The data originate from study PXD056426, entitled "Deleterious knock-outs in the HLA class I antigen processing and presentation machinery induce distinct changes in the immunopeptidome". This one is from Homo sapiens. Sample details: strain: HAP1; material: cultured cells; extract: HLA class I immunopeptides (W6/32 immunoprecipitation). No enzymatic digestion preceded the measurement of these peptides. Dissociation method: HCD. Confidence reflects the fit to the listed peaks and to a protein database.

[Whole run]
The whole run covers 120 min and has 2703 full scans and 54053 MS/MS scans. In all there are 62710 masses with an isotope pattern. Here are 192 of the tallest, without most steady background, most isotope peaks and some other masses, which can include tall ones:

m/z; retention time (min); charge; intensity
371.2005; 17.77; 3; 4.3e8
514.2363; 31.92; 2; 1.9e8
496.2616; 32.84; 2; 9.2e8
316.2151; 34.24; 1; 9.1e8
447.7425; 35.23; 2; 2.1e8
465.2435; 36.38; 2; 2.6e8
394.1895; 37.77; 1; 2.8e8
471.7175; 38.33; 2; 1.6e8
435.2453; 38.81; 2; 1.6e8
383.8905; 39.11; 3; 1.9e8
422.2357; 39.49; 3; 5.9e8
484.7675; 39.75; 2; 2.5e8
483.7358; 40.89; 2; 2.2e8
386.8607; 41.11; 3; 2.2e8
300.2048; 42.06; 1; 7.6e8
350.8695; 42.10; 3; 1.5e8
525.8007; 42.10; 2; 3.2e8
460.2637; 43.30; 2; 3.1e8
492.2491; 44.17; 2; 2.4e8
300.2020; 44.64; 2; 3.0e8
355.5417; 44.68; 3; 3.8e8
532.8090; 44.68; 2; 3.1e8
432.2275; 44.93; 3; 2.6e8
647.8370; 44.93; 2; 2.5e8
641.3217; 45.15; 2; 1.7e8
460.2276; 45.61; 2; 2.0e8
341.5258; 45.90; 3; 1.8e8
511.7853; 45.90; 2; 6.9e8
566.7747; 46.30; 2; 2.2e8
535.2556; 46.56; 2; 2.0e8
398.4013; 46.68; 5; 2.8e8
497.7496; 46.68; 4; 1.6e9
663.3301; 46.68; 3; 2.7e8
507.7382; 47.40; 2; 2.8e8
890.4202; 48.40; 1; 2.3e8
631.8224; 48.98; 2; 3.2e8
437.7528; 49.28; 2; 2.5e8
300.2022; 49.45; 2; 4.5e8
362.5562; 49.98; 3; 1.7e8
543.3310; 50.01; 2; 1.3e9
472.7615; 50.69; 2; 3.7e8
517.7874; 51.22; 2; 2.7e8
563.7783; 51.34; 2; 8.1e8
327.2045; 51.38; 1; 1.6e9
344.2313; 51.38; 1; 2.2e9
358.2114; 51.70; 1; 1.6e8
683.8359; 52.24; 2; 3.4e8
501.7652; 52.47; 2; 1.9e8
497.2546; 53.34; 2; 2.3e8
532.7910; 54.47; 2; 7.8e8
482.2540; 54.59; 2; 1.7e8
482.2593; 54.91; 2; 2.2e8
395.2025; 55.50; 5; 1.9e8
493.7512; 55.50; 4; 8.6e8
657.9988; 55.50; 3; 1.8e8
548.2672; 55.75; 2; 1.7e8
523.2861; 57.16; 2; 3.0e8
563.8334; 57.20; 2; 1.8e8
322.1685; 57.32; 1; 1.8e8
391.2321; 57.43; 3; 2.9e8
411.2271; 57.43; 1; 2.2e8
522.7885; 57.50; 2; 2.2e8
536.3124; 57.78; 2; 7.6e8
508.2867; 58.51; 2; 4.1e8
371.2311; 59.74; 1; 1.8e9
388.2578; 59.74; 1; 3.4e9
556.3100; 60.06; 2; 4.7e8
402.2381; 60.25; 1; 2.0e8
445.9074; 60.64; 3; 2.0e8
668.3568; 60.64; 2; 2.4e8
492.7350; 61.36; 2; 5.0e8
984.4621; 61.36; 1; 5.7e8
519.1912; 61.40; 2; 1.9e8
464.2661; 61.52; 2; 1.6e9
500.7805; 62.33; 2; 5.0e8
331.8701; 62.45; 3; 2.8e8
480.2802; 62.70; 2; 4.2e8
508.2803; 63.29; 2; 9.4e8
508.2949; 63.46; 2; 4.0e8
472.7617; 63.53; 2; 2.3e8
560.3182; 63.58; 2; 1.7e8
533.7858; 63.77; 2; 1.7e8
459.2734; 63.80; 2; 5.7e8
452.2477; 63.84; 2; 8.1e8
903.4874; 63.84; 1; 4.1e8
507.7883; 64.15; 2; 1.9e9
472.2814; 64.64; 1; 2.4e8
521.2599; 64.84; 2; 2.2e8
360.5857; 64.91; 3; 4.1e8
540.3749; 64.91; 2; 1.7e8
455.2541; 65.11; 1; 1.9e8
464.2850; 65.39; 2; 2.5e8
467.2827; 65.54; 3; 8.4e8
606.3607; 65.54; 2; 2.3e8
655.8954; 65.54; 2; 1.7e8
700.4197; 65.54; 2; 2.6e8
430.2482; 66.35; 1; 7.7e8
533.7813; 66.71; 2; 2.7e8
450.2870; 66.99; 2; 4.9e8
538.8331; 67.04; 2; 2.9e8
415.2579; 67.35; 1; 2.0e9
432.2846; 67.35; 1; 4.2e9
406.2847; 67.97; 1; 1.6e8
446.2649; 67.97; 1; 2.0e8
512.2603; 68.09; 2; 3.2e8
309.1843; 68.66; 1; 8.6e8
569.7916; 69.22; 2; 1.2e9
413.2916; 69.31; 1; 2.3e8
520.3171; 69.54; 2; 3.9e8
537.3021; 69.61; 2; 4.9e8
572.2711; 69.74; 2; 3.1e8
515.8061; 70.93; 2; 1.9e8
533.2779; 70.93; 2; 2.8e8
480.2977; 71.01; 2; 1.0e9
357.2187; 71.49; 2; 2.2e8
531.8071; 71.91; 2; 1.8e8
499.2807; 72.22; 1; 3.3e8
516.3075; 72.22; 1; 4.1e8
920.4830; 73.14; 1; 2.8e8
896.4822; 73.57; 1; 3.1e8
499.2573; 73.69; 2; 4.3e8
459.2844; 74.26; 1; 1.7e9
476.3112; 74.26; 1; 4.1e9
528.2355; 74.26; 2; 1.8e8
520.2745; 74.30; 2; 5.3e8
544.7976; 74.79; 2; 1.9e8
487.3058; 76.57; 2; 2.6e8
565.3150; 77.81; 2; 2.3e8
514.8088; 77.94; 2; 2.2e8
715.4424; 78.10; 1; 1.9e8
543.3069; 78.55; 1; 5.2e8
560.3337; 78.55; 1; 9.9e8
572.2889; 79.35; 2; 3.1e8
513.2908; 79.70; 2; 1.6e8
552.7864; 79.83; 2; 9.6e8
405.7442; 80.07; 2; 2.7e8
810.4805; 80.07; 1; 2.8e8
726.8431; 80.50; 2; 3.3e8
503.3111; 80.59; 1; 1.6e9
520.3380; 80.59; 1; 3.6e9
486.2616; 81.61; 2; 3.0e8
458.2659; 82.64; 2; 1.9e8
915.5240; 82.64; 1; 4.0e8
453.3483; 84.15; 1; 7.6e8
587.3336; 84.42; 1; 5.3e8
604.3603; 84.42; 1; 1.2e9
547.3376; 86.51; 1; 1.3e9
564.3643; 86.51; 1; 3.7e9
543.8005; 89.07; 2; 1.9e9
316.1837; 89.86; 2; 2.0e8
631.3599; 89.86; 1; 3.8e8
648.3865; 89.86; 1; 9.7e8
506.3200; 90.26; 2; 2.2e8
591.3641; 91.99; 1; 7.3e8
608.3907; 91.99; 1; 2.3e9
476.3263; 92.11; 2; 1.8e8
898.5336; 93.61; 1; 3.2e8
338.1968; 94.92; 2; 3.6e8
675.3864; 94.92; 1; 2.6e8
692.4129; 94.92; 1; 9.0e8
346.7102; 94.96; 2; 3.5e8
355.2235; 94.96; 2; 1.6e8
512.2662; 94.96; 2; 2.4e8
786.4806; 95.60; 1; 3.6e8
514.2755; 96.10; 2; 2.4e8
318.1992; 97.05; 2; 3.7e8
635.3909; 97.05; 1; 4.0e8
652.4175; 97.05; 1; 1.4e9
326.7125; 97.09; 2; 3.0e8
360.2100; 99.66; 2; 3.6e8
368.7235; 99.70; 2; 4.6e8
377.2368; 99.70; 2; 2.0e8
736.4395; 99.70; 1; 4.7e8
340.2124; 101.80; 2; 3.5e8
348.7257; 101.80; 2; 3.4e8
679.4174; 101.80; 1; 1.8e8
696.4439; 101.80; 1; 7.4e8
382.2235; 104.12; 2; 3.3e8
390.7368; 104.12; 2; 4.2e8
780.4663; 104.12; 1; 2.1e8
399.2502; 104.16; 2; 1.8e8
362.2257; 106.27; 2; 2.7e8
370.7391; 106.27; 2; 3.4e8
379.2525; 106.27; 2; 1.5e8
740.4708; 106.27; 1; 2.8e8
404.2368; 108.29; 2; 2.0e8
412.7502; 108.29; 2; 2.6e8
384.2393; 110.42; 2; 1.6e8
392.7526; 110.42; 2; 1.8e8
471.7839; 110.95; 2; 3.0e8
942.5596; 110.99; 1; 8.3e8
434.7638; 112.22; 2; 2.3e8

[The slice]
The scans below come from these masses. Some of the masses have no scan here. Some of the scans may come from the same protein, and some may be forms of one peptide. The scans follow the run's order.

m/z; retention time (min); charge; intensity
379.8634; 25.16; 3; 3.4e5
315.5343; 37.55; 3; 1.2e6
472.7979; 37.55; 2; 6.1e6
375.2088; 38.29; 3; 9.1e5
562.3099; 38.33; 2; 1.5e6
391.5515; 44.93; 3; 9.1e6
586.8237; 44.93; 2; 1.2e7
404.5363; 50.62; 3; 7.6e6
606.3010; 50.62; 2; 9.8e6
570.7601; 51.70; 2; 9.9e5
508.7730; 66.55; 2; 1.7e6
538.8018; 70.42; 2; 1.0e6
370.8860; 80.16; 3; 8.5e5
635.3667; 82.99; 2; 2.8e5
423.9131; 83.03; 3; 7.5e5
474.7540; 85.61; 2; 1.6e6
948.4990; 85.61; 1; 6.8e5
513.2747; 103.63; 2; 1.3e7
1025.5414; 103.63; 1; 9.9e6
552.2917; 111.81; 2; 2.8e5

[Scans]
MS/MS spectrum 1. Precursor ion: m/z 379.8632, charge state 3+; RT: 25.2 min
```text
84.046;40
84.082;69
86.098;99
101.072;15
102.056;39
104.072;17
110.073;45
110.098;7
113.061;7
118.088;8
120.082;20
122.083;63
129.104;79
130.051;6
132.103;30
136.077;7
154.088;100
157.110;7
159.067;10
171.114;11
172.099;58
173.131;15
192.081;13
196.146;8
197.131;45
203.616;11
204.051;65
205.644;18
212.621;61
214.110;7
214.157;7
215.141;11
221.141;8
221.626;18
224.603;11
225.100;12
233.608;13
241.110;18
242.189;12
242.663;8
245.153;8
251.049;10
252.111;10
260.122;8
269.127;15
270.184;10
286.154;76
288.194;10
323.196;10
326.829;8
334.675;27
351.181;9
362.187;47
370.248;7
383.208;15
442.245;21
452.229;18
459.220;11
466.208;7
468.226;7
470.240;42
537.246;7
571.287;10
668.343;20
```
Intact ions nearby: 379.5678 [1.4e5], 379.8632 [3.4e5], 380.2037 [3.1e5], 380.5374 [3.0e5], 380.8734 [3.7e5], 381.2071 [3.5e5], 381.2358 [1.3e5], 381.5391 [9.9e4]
Call: REPSPGSHSAL
Certainty: 99%
Ions assigned:
```text
84.046;40 (E-H2O immonium)
84.082;69 (?)
86.098;99 (L/I immonium)
101.072;15 (?)
102.056;39 (E immonium)
104.072;17 (?)
110.073;45 (H immonium)
110.098;7 (?)
113.061;7 (?)
118.088;8 (?)
120.082;20 (?)
122.083;63 (?)
129.104;79 (?)
130.051;6 (?)
132.103;30 (y1)
136.077;7 (?)
154.088;100 (?)
157.110;7 (?)
159.067;10 (?)
171.114;11 (?)
172.099;58 (?)
173.131;15 (?)
192.081;13 (?)
196.146;8 (?)
197.131;45 (?)
203.616;11 (?)
204.051;65 (?)
205.644;18 (?)
212.621;61 (?)
214.110;7 (?)
214.157;7 (?)
215.141;11 (?)
221.141;8 (?)
221.626;18 (?)
224.603;11 (?)
225.100;12 (?)
233.608;13 (?)
241.110;18 (?)
242.189;12 (?)
242.663;8 (?)
245.153;8 (?)
251.049;10 (?)
252.111;10 (?)
260.122;8 (?)
269.127;15 (b2-NH3)
270.184;10 (?)
286.154;76 (b2)
288.194;10 (?)
323.196;10 (?)
326.829;8 (?)
334.675;27 (y7++)
351.181;9 (?)
362.187;47 (?)
370.248;7 (?)
383.208;15 (b3)
442.245;21 (a4)
452.229;18 (b4-H2O)
459.220;11 (b9-H2O++)
466.208;7 (internal PGSHS)
468.226;7 (b9++)
470.240;42 (b4)
537.246;7 (internal PGSHSA)
571.287;10 (y6)
668.343;20 (y7)
```

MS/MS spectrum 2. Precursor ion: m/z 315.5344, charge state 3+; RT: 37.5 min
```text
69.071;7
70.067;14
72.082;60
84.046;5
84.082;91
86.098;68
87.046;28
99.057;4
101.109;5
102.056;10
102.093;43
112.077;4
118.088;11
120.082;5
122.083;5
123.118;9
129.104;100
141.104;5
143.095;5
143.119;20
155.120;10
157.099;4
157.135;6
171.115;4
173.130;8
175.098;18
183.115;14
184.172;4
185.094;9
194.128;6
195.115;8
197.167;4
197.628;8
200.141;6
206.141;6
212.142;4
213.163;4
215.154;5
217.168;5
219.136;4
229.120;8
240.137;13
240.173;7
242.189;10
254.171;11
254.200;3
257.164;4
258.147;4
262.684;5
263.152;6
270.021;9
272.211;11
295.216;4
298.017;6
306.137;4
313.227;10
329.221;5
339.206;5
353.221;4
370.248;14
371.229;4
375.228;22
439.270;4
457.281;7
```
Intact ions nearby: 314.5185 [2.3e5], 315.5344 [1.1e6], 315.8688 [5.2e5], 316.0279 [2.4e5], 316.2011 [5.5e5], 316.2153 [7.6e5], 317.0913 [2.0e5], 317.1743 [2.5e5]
Call: KAIGSLKEV
Certainty: 99%
Ions assigned:
```text
69.071;7 (?)
70.067;14 (?)
72.082;60 (V immonium)
84.046;5 (E-H2O immonium)
84.082;91 (K-NH3 immonium)
86.098;68 (L/I immonium)
87.046;28 (?)
99.057;4 (?)
101.109;5 (a1)
102.056;10 (E immonium)
102.093;43 (?)
112.077;4 (?)
118.088;11 (y1)
120.082;5 (?)
122.083;5 (?)
123.118;9 (?)
129.104;100 (?)
141.104;5 (?)
143.095;5 (?)
143.119;20 (?)
155.120;10 (?)
157.099;4 (?)
157.135;6 (?)
171.115;4 (?)
173.130;8 (?)
175.098;18 (?)
183.115;14 (b2-NH3)
184.172;4 (?)
185.094;9 (?)
194.128;6 (?)
195.115;8 (?)
197.167;4 (?)
197.628;8 (?)
200.141;6 (b2)
206.141;6 (?)
212.142;4 (?)
213.163;4 (?)
215.154;5 (?)
217.168;5 (?)
219.136;4 (?)
229.120;8 (y2-H2O)
240.137;13 (internal IGS-H2O)
240.173;7 (?)
242.189;10 (?)
254.171;11 (?)
254.200;3 (?)
257.164;4 (?)
258.147;4 (internal IGS)
262.684;5 (?)
263.152;6 (?)
270.021;9 (?)
272.211;11 (?)
295.216;4 (b3-H2O)
298.017;6 (?)
306.137;4 (?)
313.227;10 (b3)
329.221;5 (internal SLK)
339.206;5 (?)
353.221;4 (b4-NH3)
370.248;14 (b4)
371.229;4 (internal LKE)
375.228;22 (y3)
439.270;4 (b5-H2O)
457.281;7 (b5)
```

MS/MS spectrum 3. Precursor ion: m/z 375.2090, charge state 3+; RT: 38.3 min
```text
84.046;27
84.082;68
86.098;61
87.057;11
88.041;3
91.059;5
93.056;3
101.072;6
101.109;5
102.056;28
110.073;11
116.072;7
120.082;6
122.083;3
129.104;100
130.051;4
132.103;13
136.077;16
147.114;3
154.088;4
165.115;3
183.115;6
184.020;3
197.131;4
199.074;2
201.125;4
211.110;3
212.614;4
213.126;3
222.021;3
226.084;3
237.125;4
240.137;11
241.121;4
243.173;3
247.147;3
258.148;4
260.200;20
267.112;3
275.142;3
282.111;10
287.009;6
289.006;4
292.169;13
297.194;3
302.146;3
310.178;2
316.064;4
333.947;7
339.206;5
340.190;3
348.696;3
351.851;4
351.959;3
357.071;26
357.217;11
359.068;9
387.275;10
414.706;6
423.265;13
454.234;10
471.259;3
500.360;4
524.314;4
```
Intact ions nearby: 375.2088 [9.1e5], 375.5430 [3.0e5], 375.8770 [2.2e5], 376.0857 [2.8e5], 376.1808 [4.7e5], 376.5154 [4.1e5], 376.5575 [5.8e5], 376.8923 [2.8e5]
Call: KEVNETYKL
Certainty: 99%
Ions assigned:
```text
84.046;27 (E-H2O immonium)
84.082;68 (K-NH3 immonium)
86.098;61 (L/I immonium)
87.057;11 (N immonium)
88.041;3 (?)
91.059;5 (?)
93.056;3 (?)
101.072;6 (?)
101.109;5 (a1)
102.056;28 (E immonium)
110.073;11 (?)
116.072;7 (?)
120.082;6 (?)
122.083;3 (?)
129.104;100 (?)
130.051;4 (?)
132.103;13 (y1)
136.077;16 (Y immonium)
147.114;3 (?)
154.088;4 (?)
165.115;3 (?)
183.115;6 (?)
184.020;3 (?)
197.131;4 (?)
199.074;2 (?)
201.125;4 (?)
211.110;3 (?)
212.614;4 (?)
213.126;3 (?)
222.021;3 (?)
226.084;3 (?)
237.125;4 (?)
240.137;11 (b2-H2O)
241.121;4 (b2-NH3)
243.173;3 (y2-NH3)
247.147;3 (?)
258.148;4 (b2)
260.200;20 (y2)
267.112;3 (?)
275.142;3 (?)
282.111;10 (?)
287.009;6 (?)
289.006;4 (?)
292.169;13 (?)
297.194;3 (?)
302.146;3 (?)
310.178;2 (?)
316.064;4 (?)
333.947;7 (?)
339.206;5 (b3-H2O)
340.190;3 (b3-NH3)
348.696;3 (?)
351.851;4 (?)
351.959;3 (?)
357.071;26 (?)
357.217;11 (b3)
359.068;9 (?)
387.275;10 (?)
414.706;6 (?)
423.265;13 (y3)
454.234;10 (b4-NH3)
471.259;3 (b4)
500.360;4 (?)
524.314;4 (y4)
```

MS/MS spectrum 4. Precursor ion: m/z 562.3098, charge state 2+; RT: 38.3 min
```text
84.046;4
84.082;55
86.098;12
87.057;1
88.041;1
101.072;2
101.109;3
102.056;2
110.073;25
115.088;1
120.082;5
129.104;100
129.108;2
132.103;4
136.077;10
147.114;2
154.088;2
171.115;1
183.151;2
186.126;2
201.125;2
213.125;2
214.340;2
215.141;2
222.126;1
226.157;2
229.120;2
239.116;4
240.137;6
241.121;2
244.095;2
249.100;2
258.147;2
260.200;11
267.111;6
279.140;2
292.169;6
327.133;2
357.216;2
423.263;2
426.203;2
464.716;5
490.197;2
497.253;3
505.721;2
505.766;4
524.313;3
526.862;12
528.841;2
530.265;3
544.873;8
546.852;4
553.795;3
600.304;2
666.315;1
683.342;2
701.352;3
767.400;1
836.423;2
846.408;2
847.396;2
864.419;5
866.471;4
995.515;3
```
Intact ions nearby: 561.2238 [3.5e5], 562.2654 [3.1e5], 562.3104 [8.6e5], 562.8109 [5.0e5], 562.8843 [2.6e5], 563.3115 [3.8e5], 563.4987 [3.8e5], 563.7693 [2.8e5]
The same neutral mass as scan 3, at another charge and at about the same time. Recurring here: scan 3's b2, b3, y1, y2, y3 and y4.
Call: KEVNETYKL
Certainty: 99%
Ions assigned:
```text
84.046;4 (E-H2O immonium)
84.082;55 (K-NH3 immonium)
86.098;12 (L/I immonium)
87.057;1 (N immonium)
88.041;1 (?)
101.072;2 (?)
101.109;3 (a1)
102.056;2 (E immonium)
110.073;25 (?)
115.088;1 (?)
120.082;5 (?)
129.104;100 (?)
129.108;2 (?)
132.103;4 (y1)
136.077;10 (Y immonium)
147.114;2 (?)
154.088;2 (?)
171.115;1 (?)
183.151;2 (?)
186.126;2 (?)
201.125;2 (?)
213.125;2 (?)
214.340;2 (?)
215.141;2 (?)
222.126;1 (?)
226.157;2 (?)
229.120;2 (?)
239.116;4 (?)
240.137;6 (b2-H2O)
241.121;2 (b2-NH3)
244.095;2 (?)
249.100;2 (?)
258.147;2 (b2)
260.200;11 (y2)
267.111;6 (?)
279.140;2 (?)
292.169;6 (?)
327.133;2 (?)
357.216;2 (b3)
423.263;2 (y3)
426.203;2 (?)
464.716;5 (?)
490.197;2 (?)
497.253;3 (?)
505.721;2 (?)
505.766;4 (?)
524.313;3 (y4)
526.862;12 (?)
528.841;2 (?)
530.265;3 (?)
544.873;8 (?)
546.852;4 (?)
553.795;3 (prec-NH3++)
600.304;2 (b5)
666.315;1 (?)
683.342;2 (b6-H2O)
701.352;3 (b6)
767.400;1 (y6)
836.423;2 (a7)
846.408;2 (b7-H2O)
847.396;2 (b7-NH3)
864.419;5 (b7)
866.471;4 (y7)
995.515;3 (y8)
```

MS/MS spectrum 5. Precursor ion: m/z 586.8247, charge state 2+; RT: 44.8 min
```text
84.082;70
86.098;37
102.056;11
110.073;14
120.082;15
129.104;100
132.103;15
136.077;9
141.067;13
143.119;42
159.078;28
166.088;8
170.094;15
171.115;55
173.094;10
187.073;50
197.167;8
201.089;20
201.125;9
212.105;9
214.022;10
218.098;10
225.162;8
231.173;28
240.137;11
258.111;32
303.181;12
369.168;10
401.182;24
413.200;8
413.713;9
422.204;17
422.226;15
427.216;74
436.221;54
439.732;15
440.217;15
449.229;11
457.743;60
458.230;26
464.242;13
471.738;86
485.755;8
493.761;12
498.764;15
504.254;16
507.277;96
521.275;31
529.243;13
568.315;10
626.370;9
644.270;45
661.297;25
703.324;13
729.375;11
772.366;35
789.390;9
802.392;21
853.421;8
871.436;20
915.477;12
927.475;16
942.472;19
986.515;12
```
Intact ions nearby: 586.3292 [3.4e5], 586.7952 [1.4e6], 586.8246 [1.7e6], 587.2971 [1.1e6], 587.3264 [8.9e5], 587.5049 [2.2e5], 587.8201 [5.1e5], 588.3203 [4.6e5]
Call: REDQDKVAVL
Certainty: 99%
Ions assigned:
```text
84.082;70 (K-NH3 immonium)
86.098;37 (L/I immonium)
102.056;11 (E immonium)
110.073;14 (?)
120.082;15 (?)
129.104;100 (?)
132.103;15 (y1)
136.077;9 (?)
141.067;13 (?)
143.119;42 (?)
159.078;28 (?)
166.088;8 (?)
170.094;15 (?)
171.115;55 (?)
173.094;10 (?)
187.073;50 (?)
197.167;8 (?)
201.089;20 (?)
201.125;9 (?)
212.105;9 (?)
214.022;10 (?)
218.098;10 (?)
225.162;8 (?)
231.173;28 (y2)
240.137;11 (?)
258.111;32 (?)
303.181;12 (?)
369.168;10 (?)
401.182;24 (b3)
413.200;8 (?)
413.713;9 (?)
422.204;17 (?)
422.226;15 (?)
427.216;74 (b7-H2O++)
436.221;54 (b7++)
439.732;15 (?)
440.217;15 (?)
449.229;11 (?)
457.743;60 (?)
458.230;26 (?)
464.242;13 (?)
471.738;86 (b8++)
485.755;8 (?)
493.761;12 (?)
498.764;15 (?)
504.254;16 (?)
507.277;96 (?)
521.275;31 (b9++)
529.243;13 (b4)
568.315;10 (?)
626.370;9 (?)
644.270;45 (b5)
661.297;25 (?)
703.324;13 (?)
729.375;11 (?)
772.366;35 (b6)
789.390;9 (?)
802.392;21 (?)
853.421;8 (b7-H2O)
871.436;20 (b7)
915.477;12 (?)
927.475;16 (?)
942.472;19 (b8)
986.515;12 (?)
```
Looks chimeric with: GEALVRHDEF (2+), giving 166.088 -> y1, 187.073 -> b2, 258.111 -> b3, 626.370 -> b6, 703.324 -> y5, 802.392 -> y6, 915.477 -> y7, 986.515 -> y8

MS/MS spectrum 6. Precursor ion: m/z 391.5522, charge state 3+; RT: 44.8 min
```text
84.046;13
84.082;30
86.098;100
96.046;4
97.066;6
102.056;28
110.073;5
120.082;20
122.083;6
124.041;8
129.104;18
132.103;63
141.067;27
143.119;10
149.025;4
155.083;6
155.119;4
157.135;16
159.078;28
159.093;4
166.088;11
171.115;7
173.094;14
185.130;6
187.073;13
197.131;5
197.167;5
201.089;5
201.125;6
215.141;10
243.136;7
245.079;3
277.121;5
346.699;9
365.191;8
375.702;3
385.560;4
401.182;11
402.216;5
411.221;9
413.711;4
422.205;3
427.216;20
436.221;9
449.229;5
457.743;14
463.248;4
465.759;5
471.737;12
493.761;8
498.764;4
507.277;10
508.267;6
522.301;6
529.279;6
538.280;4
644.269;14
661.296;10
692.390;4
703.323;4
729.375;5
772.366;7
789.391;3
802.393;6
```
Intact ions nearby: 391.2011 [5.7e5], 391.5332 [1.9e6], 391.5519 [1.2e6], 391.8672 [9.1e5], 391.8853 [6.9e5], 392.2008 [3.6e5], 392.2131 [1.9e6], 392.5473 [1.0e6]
The same neutral mass as scan 5, in a different charge state and at about the same time. The peaks in common include scan 5's b3, b5, b6, b7++, b8++ and y1.
Call: REDQDKVAVL
Certainty: 99%
Ions assigned:
```text
84.046;13 (E-H2O immonium)
84.082;30 (K-NH3 immonium)
86.098;100 (L/I immonium)
96.046;4 (?)
97.066;6 (?)
102.056;28 (E immonium)
110.073;5 (?)
120.082;20 (?)
122.083;6 (?)
124.041;8 (?)
129.104;18 (?)
132.103;63 (y1)
141.067;27 (?)
143.119;10 (?)
149.025;4 (?)
155.083;6 (?)
155.119;4 (?)
157.135;16 (?)
159.078;28 (?)
159.093;4 (?)
166.088;11 (?)
171.115;7 (?)
173.094;14 (?)
185.130;6 (?)
187.073;13 (?)
197.131;5 (?)
197.167;5 (?)
201.089;5 (?)
201.125;6 (?)
215.141;10 (?)
243.136;7 (?)
245.079;3 (?)
277.121;5 (?)
346.699;9 (?)
365.191;8 (?)
375.702;3 (?)
385.560;4 (?)
401.182;11 (b3)
402.216;5 (?)
411.221;9 (?)
413.711;4 (?)
422.205;3 (?)
427.216;20 (b7-H2O++)
436.221;9 (b7++)
449.229;5 (?)
457.743;14 (?)
463.248;4 (?)
465.759;5 (?)
471.737;12 (b8++)
493.761;8 (?)
498.764;4 (?)
507.277;10 (?)
508.267;6 (?)
522.301;6 (?)
529.279;6 (?)
538.280;4 (?)
644.269;14 (b5)
661.296;10 (?)
692.390;4 (?)
703.323;4 (?)
729.375;5 (?)
772.366;7 (b6)
789.391;3 (?)
802.393;6 (?)
```

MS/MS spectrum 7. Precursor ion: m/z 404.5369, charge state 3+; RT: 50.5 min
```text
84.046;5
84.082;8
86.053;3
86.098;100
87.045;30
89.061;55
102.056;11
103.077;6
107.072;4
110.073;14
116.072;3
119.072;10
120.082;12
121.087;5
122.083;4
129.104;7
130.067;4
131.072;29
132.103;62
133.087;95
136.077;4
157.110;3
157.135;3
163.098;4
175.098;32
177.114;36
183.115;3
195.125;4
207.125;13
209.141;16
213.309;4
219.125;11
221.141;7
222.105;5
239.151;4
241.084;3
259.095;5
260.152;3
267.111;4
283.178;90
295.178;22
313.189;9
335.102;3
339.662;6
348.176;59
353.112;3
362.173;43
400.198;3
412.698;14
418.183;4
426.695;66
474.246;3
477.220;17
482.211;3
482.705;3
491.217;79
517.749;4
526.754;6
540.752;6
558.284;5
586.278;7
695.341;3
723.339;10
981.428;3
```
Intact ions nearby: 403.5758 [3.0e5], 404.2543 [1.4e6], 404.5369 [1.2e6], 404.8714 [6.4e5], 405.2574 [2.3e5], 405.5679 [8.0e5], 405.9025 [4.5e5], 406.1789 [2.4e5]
Call: RENWHEEVL
Certainty: 99%
Ions assigned:
```text
84.046;5 (E-H2O immonium)
84.082;8 (?)
86.053;3 (?)
86.098;100 (L/I immonium)
87.045;30 (?)
89.061;55 (?)
102.056;11 (E immonium)
103.077;6 (?)
107.072;4 (?)
110.073;14 (H immonium)
116.072;3 (?)
119.072;10 (?)
120.082;12 (?)
121.087;5 (?)
122.083;4 (?)
129.104;7 (?)
130.067;4 (?)
131.072;29 (?)
132.103;62 (y1)
133.087;95 (?)
136.077;4 (?)
157.110;3 (?)
157.135;3 (?)
163.098;4 (?)
175.098;32 (?)
177.114;36 (?)
183.115;3 (?)
195.125;4 (?)
207.125;13 (?)
209.141;16 (?)
213.309;4 (?)
219.125;11 (?)
221.141;7 (?)
222.105;5 (?)
239.151;4 (?)
241.084;3 (?)
259.095;5 (?)
260.152;3 (?)
267.111;4 (?)
283.178;90 (?)
295.178;22 (?)
313.189;9 (?)
335.102;3 (?)
339.662;6 (?)
348.176;59 (?)
353.112;3 (?)
362.173;43 (b5++)
400.198;3 (b3)
412.698;14 (?)
418.183;4 (b6-NH3++)
426.695;66 (b6++)
474.246;3 (?)
477.220;17 (?)
482.211;3 (b7-H2O++)
482.705;3 (b7-NH3++)
491.217;79 (b7++)
517.749;4 (?)
526.754;6 (?)
540.752;6 (b8++)
558.284;5 (a4)
586.278;7 (b4)
695.341;3 (a5)
723.339;10 (b5)
981.428;3 (b7)
```

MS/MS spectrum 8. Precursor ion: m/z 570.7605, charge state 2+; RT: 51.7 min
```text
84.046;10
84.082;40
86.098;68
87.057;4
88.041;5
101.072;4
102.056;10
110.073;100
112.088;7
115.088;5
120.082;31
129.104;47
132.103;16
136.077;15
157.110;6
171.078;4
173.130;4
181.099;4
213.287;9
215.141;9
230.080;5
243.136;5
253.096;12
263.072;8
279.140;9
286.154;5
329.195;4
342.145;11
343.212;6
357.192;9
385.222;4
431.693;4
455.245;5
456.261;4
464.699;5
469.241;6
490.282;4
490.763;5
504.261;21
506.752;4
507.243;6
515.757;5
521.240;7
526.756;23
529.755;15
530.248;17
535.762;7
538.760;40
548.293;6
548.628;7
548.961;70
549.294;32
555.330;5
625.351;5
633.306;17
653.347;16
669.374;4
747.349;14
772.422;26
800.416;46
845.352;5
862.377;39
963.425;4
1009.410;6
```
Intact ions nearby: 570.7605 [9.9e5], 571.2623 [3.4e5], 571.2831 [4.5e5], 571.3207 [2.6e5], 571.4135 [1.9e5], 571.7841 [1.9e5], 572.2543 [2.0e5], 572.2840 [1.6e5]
Call: REAFENDM(ox)L
Certainty: 99%
Ions assigned:
```text
84.046;10 (E-H2O immonium)
84.082;40 (?)
86.098;68 (L/I immonium)
87.057;4 (N immonium)
88.041;5 (D immonium)
101.072;4 (?)
102.056;10 (E immonium)
110.073;100 (?)
112.088;7 (R-NH3 immonium)
115.088;5 (?)
120.082;31 (F immonium)
129.104;47 (?)
132.103;16 (y1)
136.077;15 (?)
157.110;6 (?)
171.078;4 (?)
173.130;4 (?)
181.099;4 (?)
213.287;9 (?)
215.141;9 (y2-CH4SO)
230.080;5 (?)
243.136;5 (?)
253.096;12 (?)
263.072;8 (?)
279.140;9 (y2)
286.154;5 (b2)
329.195;4 (a3)
342.145;11 (?)
343.212;6 (?)
357.192;9 (b3)
385.222;4 (?)
431.693;4 (b7++)
455.245;5 (?)
456.261;4 (?)
464.699;5 (?)
469.241;6 (?)
490.282;4 (?)
490.763;5 (?)
504.261;21 (b4)
506.752;4 (?)
507.243;6 (?)
515.757;5 (?)
521.240;7 (?)
526.756;23 (?)
529.755;15 (?)
530.248;17 (?)
535.762;7 (?)
538.760;40 (prec-CH4SO++)
548.293;6 (?)
548.628;7 (?)
548.961;70 (?)
549.294;32 (?)
555.330;5 (?)
625.351;5 (?)
633.306;17 (b5)
653.347;16 (?)
669.374;4 (?)
747.349;14 (b6)
772.422;26 (?)
800.416;46 (?)
845.352;5 (b7-NH3)
862.377;39 (b7)
963.425;4 (?)
1009.410;6 (b8)
```
Looks chimeric with: RLYGYFHDA (2+), giving 342.145 -> y3, 490.282 -> b4, 653.347 -> b5, 800.416 -> b6

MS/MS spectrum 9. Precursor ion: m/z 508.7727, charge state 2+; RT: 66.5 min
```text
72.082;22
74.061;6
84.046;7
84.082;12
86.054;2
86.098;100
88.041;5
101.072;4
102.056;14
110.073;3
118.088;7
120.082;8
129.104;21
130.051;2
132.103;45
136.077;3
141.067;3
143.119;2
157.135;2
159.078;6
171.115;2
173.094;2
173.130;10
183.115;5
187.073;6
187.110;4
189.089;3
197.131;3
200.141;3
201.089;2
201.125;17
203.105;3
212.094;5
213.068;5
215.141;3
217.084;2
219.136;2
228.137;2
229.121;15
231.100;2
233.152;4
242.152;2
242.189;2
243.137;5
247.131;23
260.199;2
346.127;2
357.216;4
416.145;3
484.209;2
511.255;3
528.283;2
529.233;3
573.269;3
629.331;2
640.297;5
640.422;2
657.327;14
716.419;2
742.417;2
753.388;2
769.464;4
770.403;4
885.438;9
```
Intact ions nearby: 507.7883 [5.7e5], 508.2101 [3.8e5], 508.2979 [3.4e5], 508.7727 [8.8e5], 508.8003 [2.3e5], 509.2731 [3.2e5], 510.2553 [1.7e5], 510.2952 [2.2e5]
Call: KLDGNELDL
Certainty: 99%
Ions assigned:
```text
72.082;22 (?)
74.061;6 (?)
84.046;7 (E-H2O immonium)
84.082;12 (K-NH3 immonium)
86.054;2 (?)
86.098;100 (L/I immonium)
88.041;5 (D immonium)
101.072;4 (?)
102.056;14 (E immonium)
110.073;3 (?)
118.088;7 (?)
120.082;8 (?)
129.104;21 (?)
130.051;2 (?)
132.103;45 (y1)
136.077;3 (?)
141.067;3 (?)
143.119;2 (?)
157.135;2 (?)
159.078;6 (?)
171.115;2 (?)
173.094;2 (?)
173.130;10 (?)
183.115;5 (?)
187.073;6 (?)
187.110;4 (?)
189.089;3 (?)
197.131;3 (?)
200.141;3 (?)
201.089;2 (?)
201.125;17 (?)
203.105;3 (?)
212.094;5 (?)
213.068;5 (?)
215.141;3 (internal EL-CO)
217.084;2 (?)
219.136;2 (?)
228.137;2 (?)
229.121;15 (y2-H2O)
231.100;2 (?)
233.152;4 (?)
242.152;2 (?)
242.189;2 (b2)
243.137;5 (internal EL)
247.131;23 (y2)
260.199;2 (?)
346.127;2 (?)
357.216;4 (b3)
416.145;3 (internal DGNE)
484.209;2 (?)
511.255;3 (b5-NH3)
528.283;2 (b5)
529.233;3 (?)
573.269;3 (?)
629.331;2 (a6)
640.297;5 (b6-NH3)
640.422;2 (?)
657.327;14 (b6)
716.419;2 (?)
742.417;2 (?)
753.388;2 (b7-NH3)
769.464;4 (?)
770.403;4 (?)
885.438;9 (b8)
```

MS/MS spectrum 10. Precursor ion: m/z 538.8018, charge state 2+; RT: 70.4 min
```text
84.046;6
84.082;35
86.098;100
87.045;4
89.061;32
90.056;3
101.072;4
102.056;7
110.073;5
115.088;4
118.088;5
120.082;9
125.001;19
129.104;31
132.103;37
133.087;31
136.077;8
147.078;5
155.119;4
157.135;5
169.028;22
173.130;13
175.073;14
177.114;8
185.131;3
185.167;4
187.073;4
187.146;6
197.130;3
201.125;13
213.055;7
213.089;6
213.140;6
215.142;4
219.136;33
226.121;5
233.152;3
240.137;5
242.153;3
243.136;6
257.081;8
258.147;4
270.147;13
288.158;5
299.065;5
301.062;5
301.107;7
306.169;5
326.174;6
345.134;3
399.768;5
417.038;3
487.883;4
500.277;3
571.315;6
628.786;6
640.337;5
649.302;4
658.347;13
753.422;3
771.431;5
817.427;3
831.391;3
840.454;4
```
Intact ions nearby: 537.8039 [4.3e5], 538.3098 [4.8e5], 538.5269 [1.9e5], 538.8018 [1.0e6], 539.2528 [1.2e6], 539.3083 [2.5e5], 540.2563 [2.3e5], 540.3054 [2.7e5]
Call: KEEIASISSL
Certainty: 99%
Ions assigned:
```text
84.046;6 (E-H2O immonium)
84.082;35 (K-NH3 immonium)
86.098;100 (L/I immonium)
87.045;4 (?)
89.061;32 (?)
90.056;3 (?)
101.072;4 (?)
102.056;7 (E immonium)
110.073;5 (?)
115.088;4 (?)
118.088;5 (?)
120.082;9 (?)
125.001;19 (?)
129.104;31 (?)
132.103;37 (y1)
133.087;31 (?)
136.077;8 (?)
147.078;5 (?)
155.119;4 (?)
157.135;5 (?)
169.028;22 (?)
173.130;13 (?)
175.073;14 (?)
177.114;8 (?)
185.131;3 (?)
185.167;4 (?)
187.073;4 (?)
187.146;6 (?)
197.130;3 (?)
201.125;13 (y2-H2O)
213.055;7 (?)
213.089;6 (?)
213.140;6 (?)
215.142;4 (?)
219.136;33 (y2)
226.121;5 (?)
233.152;3 (?)
240.137;5 (b2-H2O)
242.153;3 (?)
243.136;6 (?)
257.081;8 (?)
258.147;4 (b2)
270.147;13 (?)
288.158;5 (y3-H2O)
299.065;5 (?)
301.062;5 (?)
301.107;7 (?)
306.169;5 (y3)
326.174;6 (?)
345.134;3 (?)
399.768;5 (?)
417.038;3 (?)
487.883;4 (?)
500.277;3 (b4)
571.315;6 (b5)
628.786;6 (?)
640.337;5 (b6-H2O)
649.302;4 (?)
658.347;13 (b6)
753.422;3 (b7-H2O)
771.431;5 (b7)
817.427;3 (?)
831.391;3 (?)
840.454;4 (b8-H2O)
```

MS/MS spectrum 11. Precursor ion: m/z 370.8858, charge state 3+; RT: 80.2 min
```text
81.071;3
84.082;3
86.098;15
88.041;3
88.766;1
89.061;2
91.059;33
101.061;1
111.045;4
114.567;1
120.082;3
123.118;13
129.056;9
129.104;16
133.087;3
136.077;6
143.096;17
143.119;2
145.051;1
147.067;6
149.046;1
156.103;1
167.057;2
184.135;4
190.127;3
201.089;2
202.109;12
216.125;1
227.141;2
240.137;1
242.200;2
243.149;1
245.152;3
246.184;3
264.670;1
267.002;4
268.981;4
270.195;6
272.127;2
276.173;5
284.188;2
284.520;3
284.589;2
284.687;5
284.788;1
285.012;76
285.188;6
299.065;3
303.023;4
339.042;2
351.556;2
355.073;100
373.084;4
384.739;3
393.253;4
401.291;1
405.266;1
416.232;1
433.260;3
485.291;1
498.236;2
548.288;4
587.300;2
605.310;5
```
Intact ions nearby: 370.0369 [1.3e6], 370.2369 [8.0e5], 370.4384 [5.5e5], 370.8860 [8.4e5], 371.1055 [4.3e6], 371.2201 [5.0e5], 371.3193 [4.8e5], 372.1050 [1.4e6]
Call: RLYDGLFKV
Certainty: 90%
Ions assigned:
```text
81.071;3 (?)
84.082;3 (K-NH3 immonium)
86.098;15 (L/I immonium)
88.041;3 (D immonium)
88.766;1 (?)
89.061;2 (?)
91.059;33 (?)
101.061;1 (?)
111.045;4 (?)
114.567;1 (?)
120.082;3 (F immonium)
123.118;13 (?)
129.056;9 (?)
129.104;16 (?)
133.087;3 (?)
136.077;6 (Y immonium)
143.096;17 (?)
143.119;2 (?)
145.051;1 (?)
147.067;6 (?)
149.046;1 (?)
156.103;1 (?)
167.057;2 (?)
184.135;4 (?)
190.127;3 (?)
201.089;2 (?)
202.109;12 (?)
216.125;1 (?)
227.141;2 (?)
240.137;1 (?)
242.200;2 (a2)
243.149;1 (?)
245.152;3 (?)
246.184;3 (y2)
264.670;1 (?)
267.002;4 (?)
268.981;4 (?)
270.195;6 (b2)
272.127;2 (?)
276.173;5 (?)
284.188;2 (?)
284.520;3 (?)
284.589;2 (?)
284.687;5 (?)
284.788;1 (?)
285.012;76 (?)
285.188;6 (?)
299.065;3 (?)
303.023;4 (?)
339.042;2 (?)
351.556;2 (?)
355.073;100 (?)
373.084;4 (?)
384.739;3 (?)
393.253;4 (y3)
401.291;1 (?)
405.266;1 (a3)
416.232;1 (b3-NH3)
433.260;3 (b3)
485.291;1 (?)
498.236;2 (?)
548.288;4 (b4)
587.300;2 (b5-H2O)
605.310;5 (b5)
```

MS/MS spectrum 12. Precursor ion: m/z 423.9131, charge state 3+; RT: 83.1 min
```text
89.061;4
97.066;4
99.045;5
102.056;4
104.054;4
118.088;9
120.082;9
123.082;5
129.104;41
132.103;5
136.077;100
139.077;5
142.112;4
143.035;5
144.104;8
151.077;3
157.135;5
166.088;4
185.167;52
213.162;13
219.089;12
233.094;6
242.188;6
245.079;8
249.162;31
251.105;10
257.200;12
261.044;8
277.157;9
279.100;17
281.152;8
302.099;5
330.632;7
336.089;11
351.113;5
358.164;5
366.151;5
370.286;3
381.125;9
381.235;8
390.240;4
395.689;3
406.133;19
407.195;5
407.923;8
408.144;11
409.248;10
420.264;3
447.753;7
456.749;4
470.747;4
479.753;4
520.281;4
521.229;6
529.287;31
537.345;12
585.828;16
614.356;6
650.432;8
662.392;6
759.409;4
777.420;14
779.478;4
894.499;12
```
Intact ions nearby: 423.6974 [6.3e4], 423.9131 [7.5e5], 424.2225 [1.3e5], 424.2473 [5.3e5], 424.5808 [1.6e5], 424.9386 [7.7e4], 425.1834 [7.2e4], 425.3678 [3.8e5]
Call: VLYDEIKKYV
Certainty: 99%
Ions assigned:
```text
89.061;4 (?)
97.066;4 (?)
99.045;5 (?)
102.056;4 (E immonium)
104.054;4 (?)
118.088;9 (y1)
120.082;9 (?)
123.082;5 (?)
129.104;41 (?)
132.103;5 (?)
136.077;100 (Y immonium)
139.077;5 (?)
142.112;4 (?)
143.035;5 (?)
144.104;8 (?)
151.077;3 (?)
157.135;5 (?)
166.088;4 (?)
185.167;52 (a2)
213.162;13 (b2)
219.089;12 (?)
233.094;6 (?)
242.188;6 (internal IK)
245.079;8 (internal DE)
249.162;31 (internal LY-CO)
251.105;10 (internal YD-CO)
257.200;12 (internal KK)
261.044;8 (?)
277.157;9 (internal LY)
279.100;17 (internal YD)
281.152;8 (y2)
302.099;5 (?)
330.632;7 (?)
336.089;11 (?)
351.113;5 (?)
358.164;5 (internal DEI)
366.151;5 (?)
370.286;3 (internal IKK)
381.125;9 (?)
381.235;8 (y6-H2O++)
390.240;4 (y6++)
395.689;3 (?)
406.133;19 (?)
407.195;5 (?)
407.923;8 (?)
408.144;11 (internal YDE)
409.248;10 (y3)
420.264;3 (internal KKY)
447.753;7 (y7++)
456.749;4 (?)
470.747;4 (?)
479.753;4 (?)
520.281;4 (y8-H2O++)
521.229;6 (internal LYDE)
529.287;31 (y8++)
537.345;12 (y4)
585.828;16 (y9++)
614.356;6 (?)
650.432;8 (y5)
662.392;6 (?)
759.409;4 (?)
777.420;14 (?)
779.478;4 (y6)
894.499;12 (y7)
```

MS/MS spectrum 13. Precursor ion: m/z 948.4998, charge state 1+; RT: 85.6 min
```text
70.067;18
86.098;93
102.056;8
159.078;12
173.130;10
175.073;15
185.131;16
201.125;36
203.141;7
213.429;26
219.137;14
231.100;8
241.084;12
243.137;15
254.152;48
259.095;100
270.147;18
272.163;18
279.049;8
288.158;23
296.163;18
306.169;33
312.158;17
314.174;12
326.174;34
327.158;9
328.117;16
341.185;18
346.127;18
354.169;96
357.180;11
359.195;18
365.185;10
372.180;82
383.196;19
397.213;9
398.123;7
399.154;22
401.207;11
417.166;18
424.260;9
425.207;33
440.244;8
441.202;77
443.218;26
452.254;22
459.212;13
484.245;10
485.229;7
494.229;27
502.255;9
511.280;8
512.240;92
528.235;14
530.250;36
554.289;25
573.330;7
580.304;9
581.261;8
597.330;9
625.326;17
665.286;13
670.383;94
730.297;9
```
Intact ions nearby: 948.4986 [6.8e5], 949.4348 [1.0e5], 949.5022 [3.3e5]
Against scan 10, the neutral mass is about 128.10 Da lighter. Shared peaks include that scan's y2 and y3. Shifted by that mass: scan 10's b4 to 372.180 (b3 here), b5 to 443.218 (b4 here), b6 to 530.250 (b5 here).
Call: EEIASISSL
Certainty: 99%
Ions assigned:
```text
70.067;18 (?)
86.098;93 (L/I immonium)
102.056;8 (a1)
159.078;12 (?)
173.130;10 (?)
175.073;15 (?)
185.131;16 (?)
201.125;36 (y2-H2O)
203.141;7 (?)
213.429;26 (?)
219.137;14 (y2)
231.100;8 (a2)
241.084;12 (?)
243.137;15 (?)
254.152;48 (internal IAS-H2O)
259.095;100 (b2)
270.147;18 (?)
272.163;18 (internal IAS)
279.049;8 (?)
288.158;23 (y3-H2O)
296.163;18 (internal EIA-H2O)
306.169;33 (y3)
312.158;17 (?)
314.174;12 (internal EIA)
326.174;34 (?)
327.158;9 (?)
328.117;16 (?)
341.185;18 (?)
346.127;18 (?)
354.169;96 (?)
357.180;11 (?)
359.195;18 (internal ASIS)
365.185;10 (?)
372.180;82 (b3)
383.196;19 (?)
397.213;9 (?)
398.123;7 (?)
399.154;22 (?)
401.207;11 (internal EIAS)
417.166;18 (?)
424.260;9 (?)
425.207;33 (b4-H2O)
440.244;8 (?)
441.202;77 (?)
443.218;26 (b4)
452.254;22 (?)
459.212;13 (?)
484.245;10 (?)
485.229;7 (?)
494.229;27 (?)
502.255;9 (a5)
511.280;8 (?)
512.240;92 (b5-H2O)
528.235;14 (?)
530.250;36 (b5)
554.289;25 (?)
573.330;7 (?)
580.304;9 (?)
581.261;8 (?)
597.330;9 (?)
625.326;17 (b6-H2O)
665.286;13 (?)
670.383;94 (?)
730.297;9 (?)
```

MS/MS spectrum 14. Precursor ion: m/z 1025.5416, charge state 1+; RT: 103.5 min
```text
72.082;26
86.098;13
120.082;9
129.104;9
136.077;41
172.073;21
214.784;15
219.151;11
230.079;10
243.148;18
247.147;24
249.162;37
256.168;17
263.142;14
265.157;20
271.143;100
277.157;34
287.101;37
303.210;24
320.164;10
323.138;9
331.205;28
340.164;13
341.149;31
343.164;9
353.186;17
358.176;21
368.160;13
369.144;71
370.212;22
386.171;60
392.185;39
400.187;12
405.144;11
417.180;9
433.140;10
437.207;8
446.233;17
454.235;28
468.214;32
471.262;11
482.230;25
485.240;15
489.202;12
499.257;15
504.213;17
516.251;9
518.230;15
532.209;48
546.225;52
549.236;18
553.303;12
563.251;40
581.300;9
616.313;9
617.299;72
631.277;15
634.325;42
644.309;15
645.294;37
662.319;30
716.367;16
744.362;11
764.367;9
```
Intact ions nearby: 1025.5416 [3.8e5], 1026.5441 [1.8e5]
Call: YLDNGVVFV
Certainty: 99%
Ions assigned:
```text
72.082;26 (V immonium)
86.098;13 (L/I immonium)
120.082;9 (F immonium)
129.104;9 (?)
136.077;41 (Y immonium)
172.073;21 (?)
214.784;15 (?)
219.151;11 (?)
230.079;10 (?)
243.148;18 (?)
247.147;24 (y2-H2O)
249.162;37 (a2)
256.168;17 (internal GVV)
263.142;14 (?)
265.157;20 (y2)
271.143;100 (internal NGV)
277.157;34 (b2)
287.101;37 (internal DNG)
303.210;24 (?)
320.164;10 (?)
323.138;9 (?)
331.205;28 (?)
340.164;13 (?)
341.149;31 (?)
343.164;9 (internal LDN)
353.186;17 (?)
358.176;21 (?)
368.160;13 (?)
369.144;71 (?)
370.212;22 (internal NGVV)
386.171;60 (internal DNGV)
392.185;39 (b3)
400.187;12 (internal LDNG)
405.144;11 (?)
417.180;9 (?)
433.140;10 (?)
437.207;8 (?)
446.233;17 (?)
454.235;28 (?)
468.214;32 (?)
471.262;11 (?)
482.230;25 (?)
485.240;15 (?)
489.202;12 (b4-NH3)
499.257;15 (?)
504.213;17 (?)
516.251;9 (?)
518.230;15 (?)
532.209;48 (?)
546.225;52 (b5-NH3)
549.236;18 (?)
553.303;12 (?)
563.251;40 (b5)
581.300;9 (?)
616.313;9 (?)
617.299;72 (?)
631.277;15 (?)
634.325;42 (a6)
644.309;15 (b6-H2O)
645.294;37 (b6-NH3)
662.319;30 (b6)
716.367;16 (?)
744.362;11 (b7-NH3)
764.367;9 (?)
```

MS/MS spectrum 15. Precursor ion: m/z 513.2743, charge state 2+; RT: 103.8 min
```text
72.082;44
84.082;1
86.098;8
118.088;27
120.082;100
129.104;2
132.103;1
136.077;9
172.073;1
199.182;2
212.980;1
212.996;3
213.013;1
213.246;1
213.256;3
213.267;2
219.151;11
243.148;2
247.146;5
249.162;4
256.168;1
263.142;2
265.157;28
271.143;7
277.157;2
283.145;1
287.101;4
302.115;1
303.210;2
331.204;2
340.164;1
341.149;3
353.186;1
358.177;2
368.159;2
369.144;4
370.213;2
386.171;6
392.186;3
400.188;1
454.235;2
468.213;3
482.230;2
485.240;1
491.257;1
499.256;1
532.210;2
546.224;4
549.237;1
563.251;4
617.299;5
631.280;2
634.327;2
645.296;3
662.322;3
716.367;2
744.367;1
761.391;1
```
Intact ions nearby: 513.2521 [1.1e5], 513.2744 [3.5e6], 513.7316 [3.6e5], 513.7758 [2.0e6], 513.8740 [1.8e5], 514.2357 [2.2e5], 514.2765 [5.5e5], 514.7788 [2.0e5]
The same neutral mass as scan 14, in a different charge state and at about the same time. The peaks in common include that scan's b2, b3, b5, b6 and y2.
Call: YLDNGVVFV
Certainty: 99%
Ions assigned:
```text
72.082;44 (V immonium)
84.082;1 (?)
86.098;8 (L/I immonium)
118.088;27 (y1)
120.082;100 (F immonium)
129.104;2 (?)
132.103;1 (?)
136.077;9 (Y immonium)
172.073;1 (internal NG)
199.182;2 (?)
212.980;1 (?)
212.996;3 (?)
213.013;1 (?)
213.246;1 (?)
213.256;3 (?)
213.267;2 (?)
219.151;11 (?)
243.148;2 (?)
247.146;5 (y2-H2O)
249.162;4 (a2)
256.168;1 (internal GVV)
263.142;2 (?)
265.157;28 (y2)
271.143;7 (internal NGV)
277.157;2 (b2)
283.145;1 (?)
287.101;4 (internal DNG)
302.115;1 (?)
303.210;2 (?)
331.204;2 (?)
340.164;1 (?)
341.149;3 (?)
353.186;1 (?)
358.177;2 (?)
368.159;2 (?)
369.144;4 (?)
370.213;2 (internal NGVV)
386.171;6 (internal DNGV)
392.186;3 (b3)
400.188;1 (internal LDNG)
454.235;2 (?)
468.213;3 (?)
482.230;2 (?)
485.240;1 (?)
491.257;1 (?)
499.256;1 (?)
532.210;2 (?)
546.224;4 (b5-NH3)
549.237;1 (?)
563.251;4 (b5)
617.299;5 (?)
631.280;2 (?)
634.327;2 (a6)
645.296;3 (b6-NH3)
662.322;3 (b6)
716.367;2 (?)
744.367;1 (b7-NH3)
761.391;1 (b7)
```

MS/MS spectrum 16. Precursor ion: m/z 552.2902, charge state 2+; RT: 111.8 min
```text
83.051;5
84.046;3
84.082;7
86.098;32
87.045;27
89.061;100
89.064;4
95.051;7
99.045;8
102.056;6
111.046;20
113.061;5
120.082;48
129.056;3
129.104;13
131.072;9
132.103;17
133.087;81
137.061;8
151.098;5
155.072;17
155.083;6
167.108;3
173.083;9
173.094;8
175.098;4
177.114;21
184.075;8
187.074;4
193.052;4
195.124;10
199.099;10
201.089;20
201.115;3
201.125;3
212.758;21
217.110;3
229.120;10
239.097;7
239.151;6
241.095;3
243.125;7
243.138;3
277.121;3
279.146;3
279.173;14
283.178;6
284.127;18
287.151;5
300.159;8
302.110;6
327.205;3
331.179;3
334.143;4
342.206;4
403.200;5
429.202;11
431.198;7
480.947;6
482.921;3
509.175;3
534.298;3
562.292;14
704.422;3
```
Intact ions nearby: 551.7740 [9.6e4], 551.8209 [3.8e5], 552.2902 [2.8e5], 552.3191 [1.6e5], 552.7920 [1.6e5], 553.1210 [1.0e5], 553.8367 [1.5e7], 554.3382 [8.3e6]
Call: AEVEIPGEFL
Certainty: 99%
Ions assigned:
```text
83.051;5 (?)
84.046;3 (E-H2O immonium)
84.082;7 (?)
86.098;32 (L/I immonium)
87.045;27 (?)
89.061;100 (?)
89.064;4 (?)
95.051;7 (?)
99.045;8 (?)
102.056;6 (E immonium)
111.046;20 (?)
113.061;5 (?)
120.082;48 (F immonium)
129.056;3 (?)
129.104;13 (?)
131.072;9 (?)
132.103;17 (y1)
133.087;81 (?)
137.061;8 (?)
151.098;5 (?)
155.072;17 (?)
155.083;6 (?)
167.108;3 (?)
173.083;9 (?)
173.094;8 (a2)
175.098;4 (?)
177.114;21 (?)
184.075;8 (?)
187.074;4 (?)
193.052;4 (?)
195.124;10 (?)
199.099;10 (?)
201.089;20 (b2)
201.115;3 (?)
201.125;3 (?)
212.758;21 (?)
217.110;3 (?)
229.120;10 (?)
239.097;7 (?)
239.151;6 (?)
241.095;3 (?)
243.125;7 (?)
243.138;3 (?)
277.121;3 (?)
279.146;3 (?)
279.173;14 (y2)
283.178;6 (?)
284.127;18 (internal PGE)
287.151;5 (?)
300.159;8 (b3)
302.110;6 (?)
327.205;3 (?)
331.179;3 (?)
334.143;4 (internal GEF)
342.206;4 (internal VEI)
403.200;5 (?)
429.202;11 (b4)
431.198;7 (internal PGEF)
480.947;6 (?)
482.921;3 (?)
509.175;3 (?)
534.298;3 (?)
562.292;14 (y5)
704.422;3 (?)
```

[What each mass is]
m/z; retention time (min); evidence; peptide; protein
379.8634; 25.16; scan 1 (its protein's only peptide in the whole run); REPSPGSHSAL; CEP72 (rests on one peptide)
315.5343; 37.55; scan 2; KAIGSLKEV; ECT2
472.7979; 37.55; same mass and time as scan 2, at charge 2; KAIGSLKEV; ECT2
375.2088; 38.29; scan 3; KEVNETYKL; PARP14
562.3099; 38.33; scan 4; KEVNETYKL; PARP14
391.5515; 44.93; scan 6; REDQDKVAVL; ACAT2
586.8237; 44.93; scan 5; REDQDKVAVL; ACAT2
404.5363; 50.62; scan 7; RENWHEEVL; TRRAP
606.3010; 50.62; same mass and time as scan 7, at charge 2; RENWHEEVL; TRRAP
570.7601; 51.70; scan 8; REAFENDM(ox)L; IGF2BP2
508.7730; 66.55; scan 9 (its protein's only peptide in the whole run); KLDGNELDL; LRRC59 (rests on one peptide)
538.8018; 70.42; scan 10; KEEIASISSL; RABEP1
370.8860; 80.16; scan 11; RLYDGLFKV; DDB1
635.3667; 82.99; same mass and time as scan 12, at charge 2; VLYDEIKKYV; SLC25A4
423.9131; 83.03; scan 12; VLYDEIKKYV; SLC25A4
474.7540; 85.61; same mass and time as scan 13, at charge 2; EEIASISSL; RABEP1
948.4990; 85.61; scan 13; EEIASISSL; RABEP1
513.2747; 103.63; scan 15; YLDNGVVFV; DDB1
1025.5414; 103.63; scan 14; YLDNGVVFV; DDB1
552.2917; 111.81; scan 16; AEVEIPGEFL; TRRAP

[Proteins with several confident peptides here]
- Scans 7 and 16: 2 peptides of Transformation/transcription domain-associated protein (TRRAP, Q9Y4A5). These scans cover residues 3329-3337 and 3476-3485 of its 3859 residues.
- Scans 10 and 13: 2 peptides of Rab GTPase-binding effector protein 1 (RABEP1, Q15276). These scans cover residues 735-744 of its 862 residues.
- Scans 11, 14 and 15: 2 peptides of DNA damage-binding protein 1 (DDB1, Q16531). These scans cover residues 134-142 and 316-324 of its 1140 residues.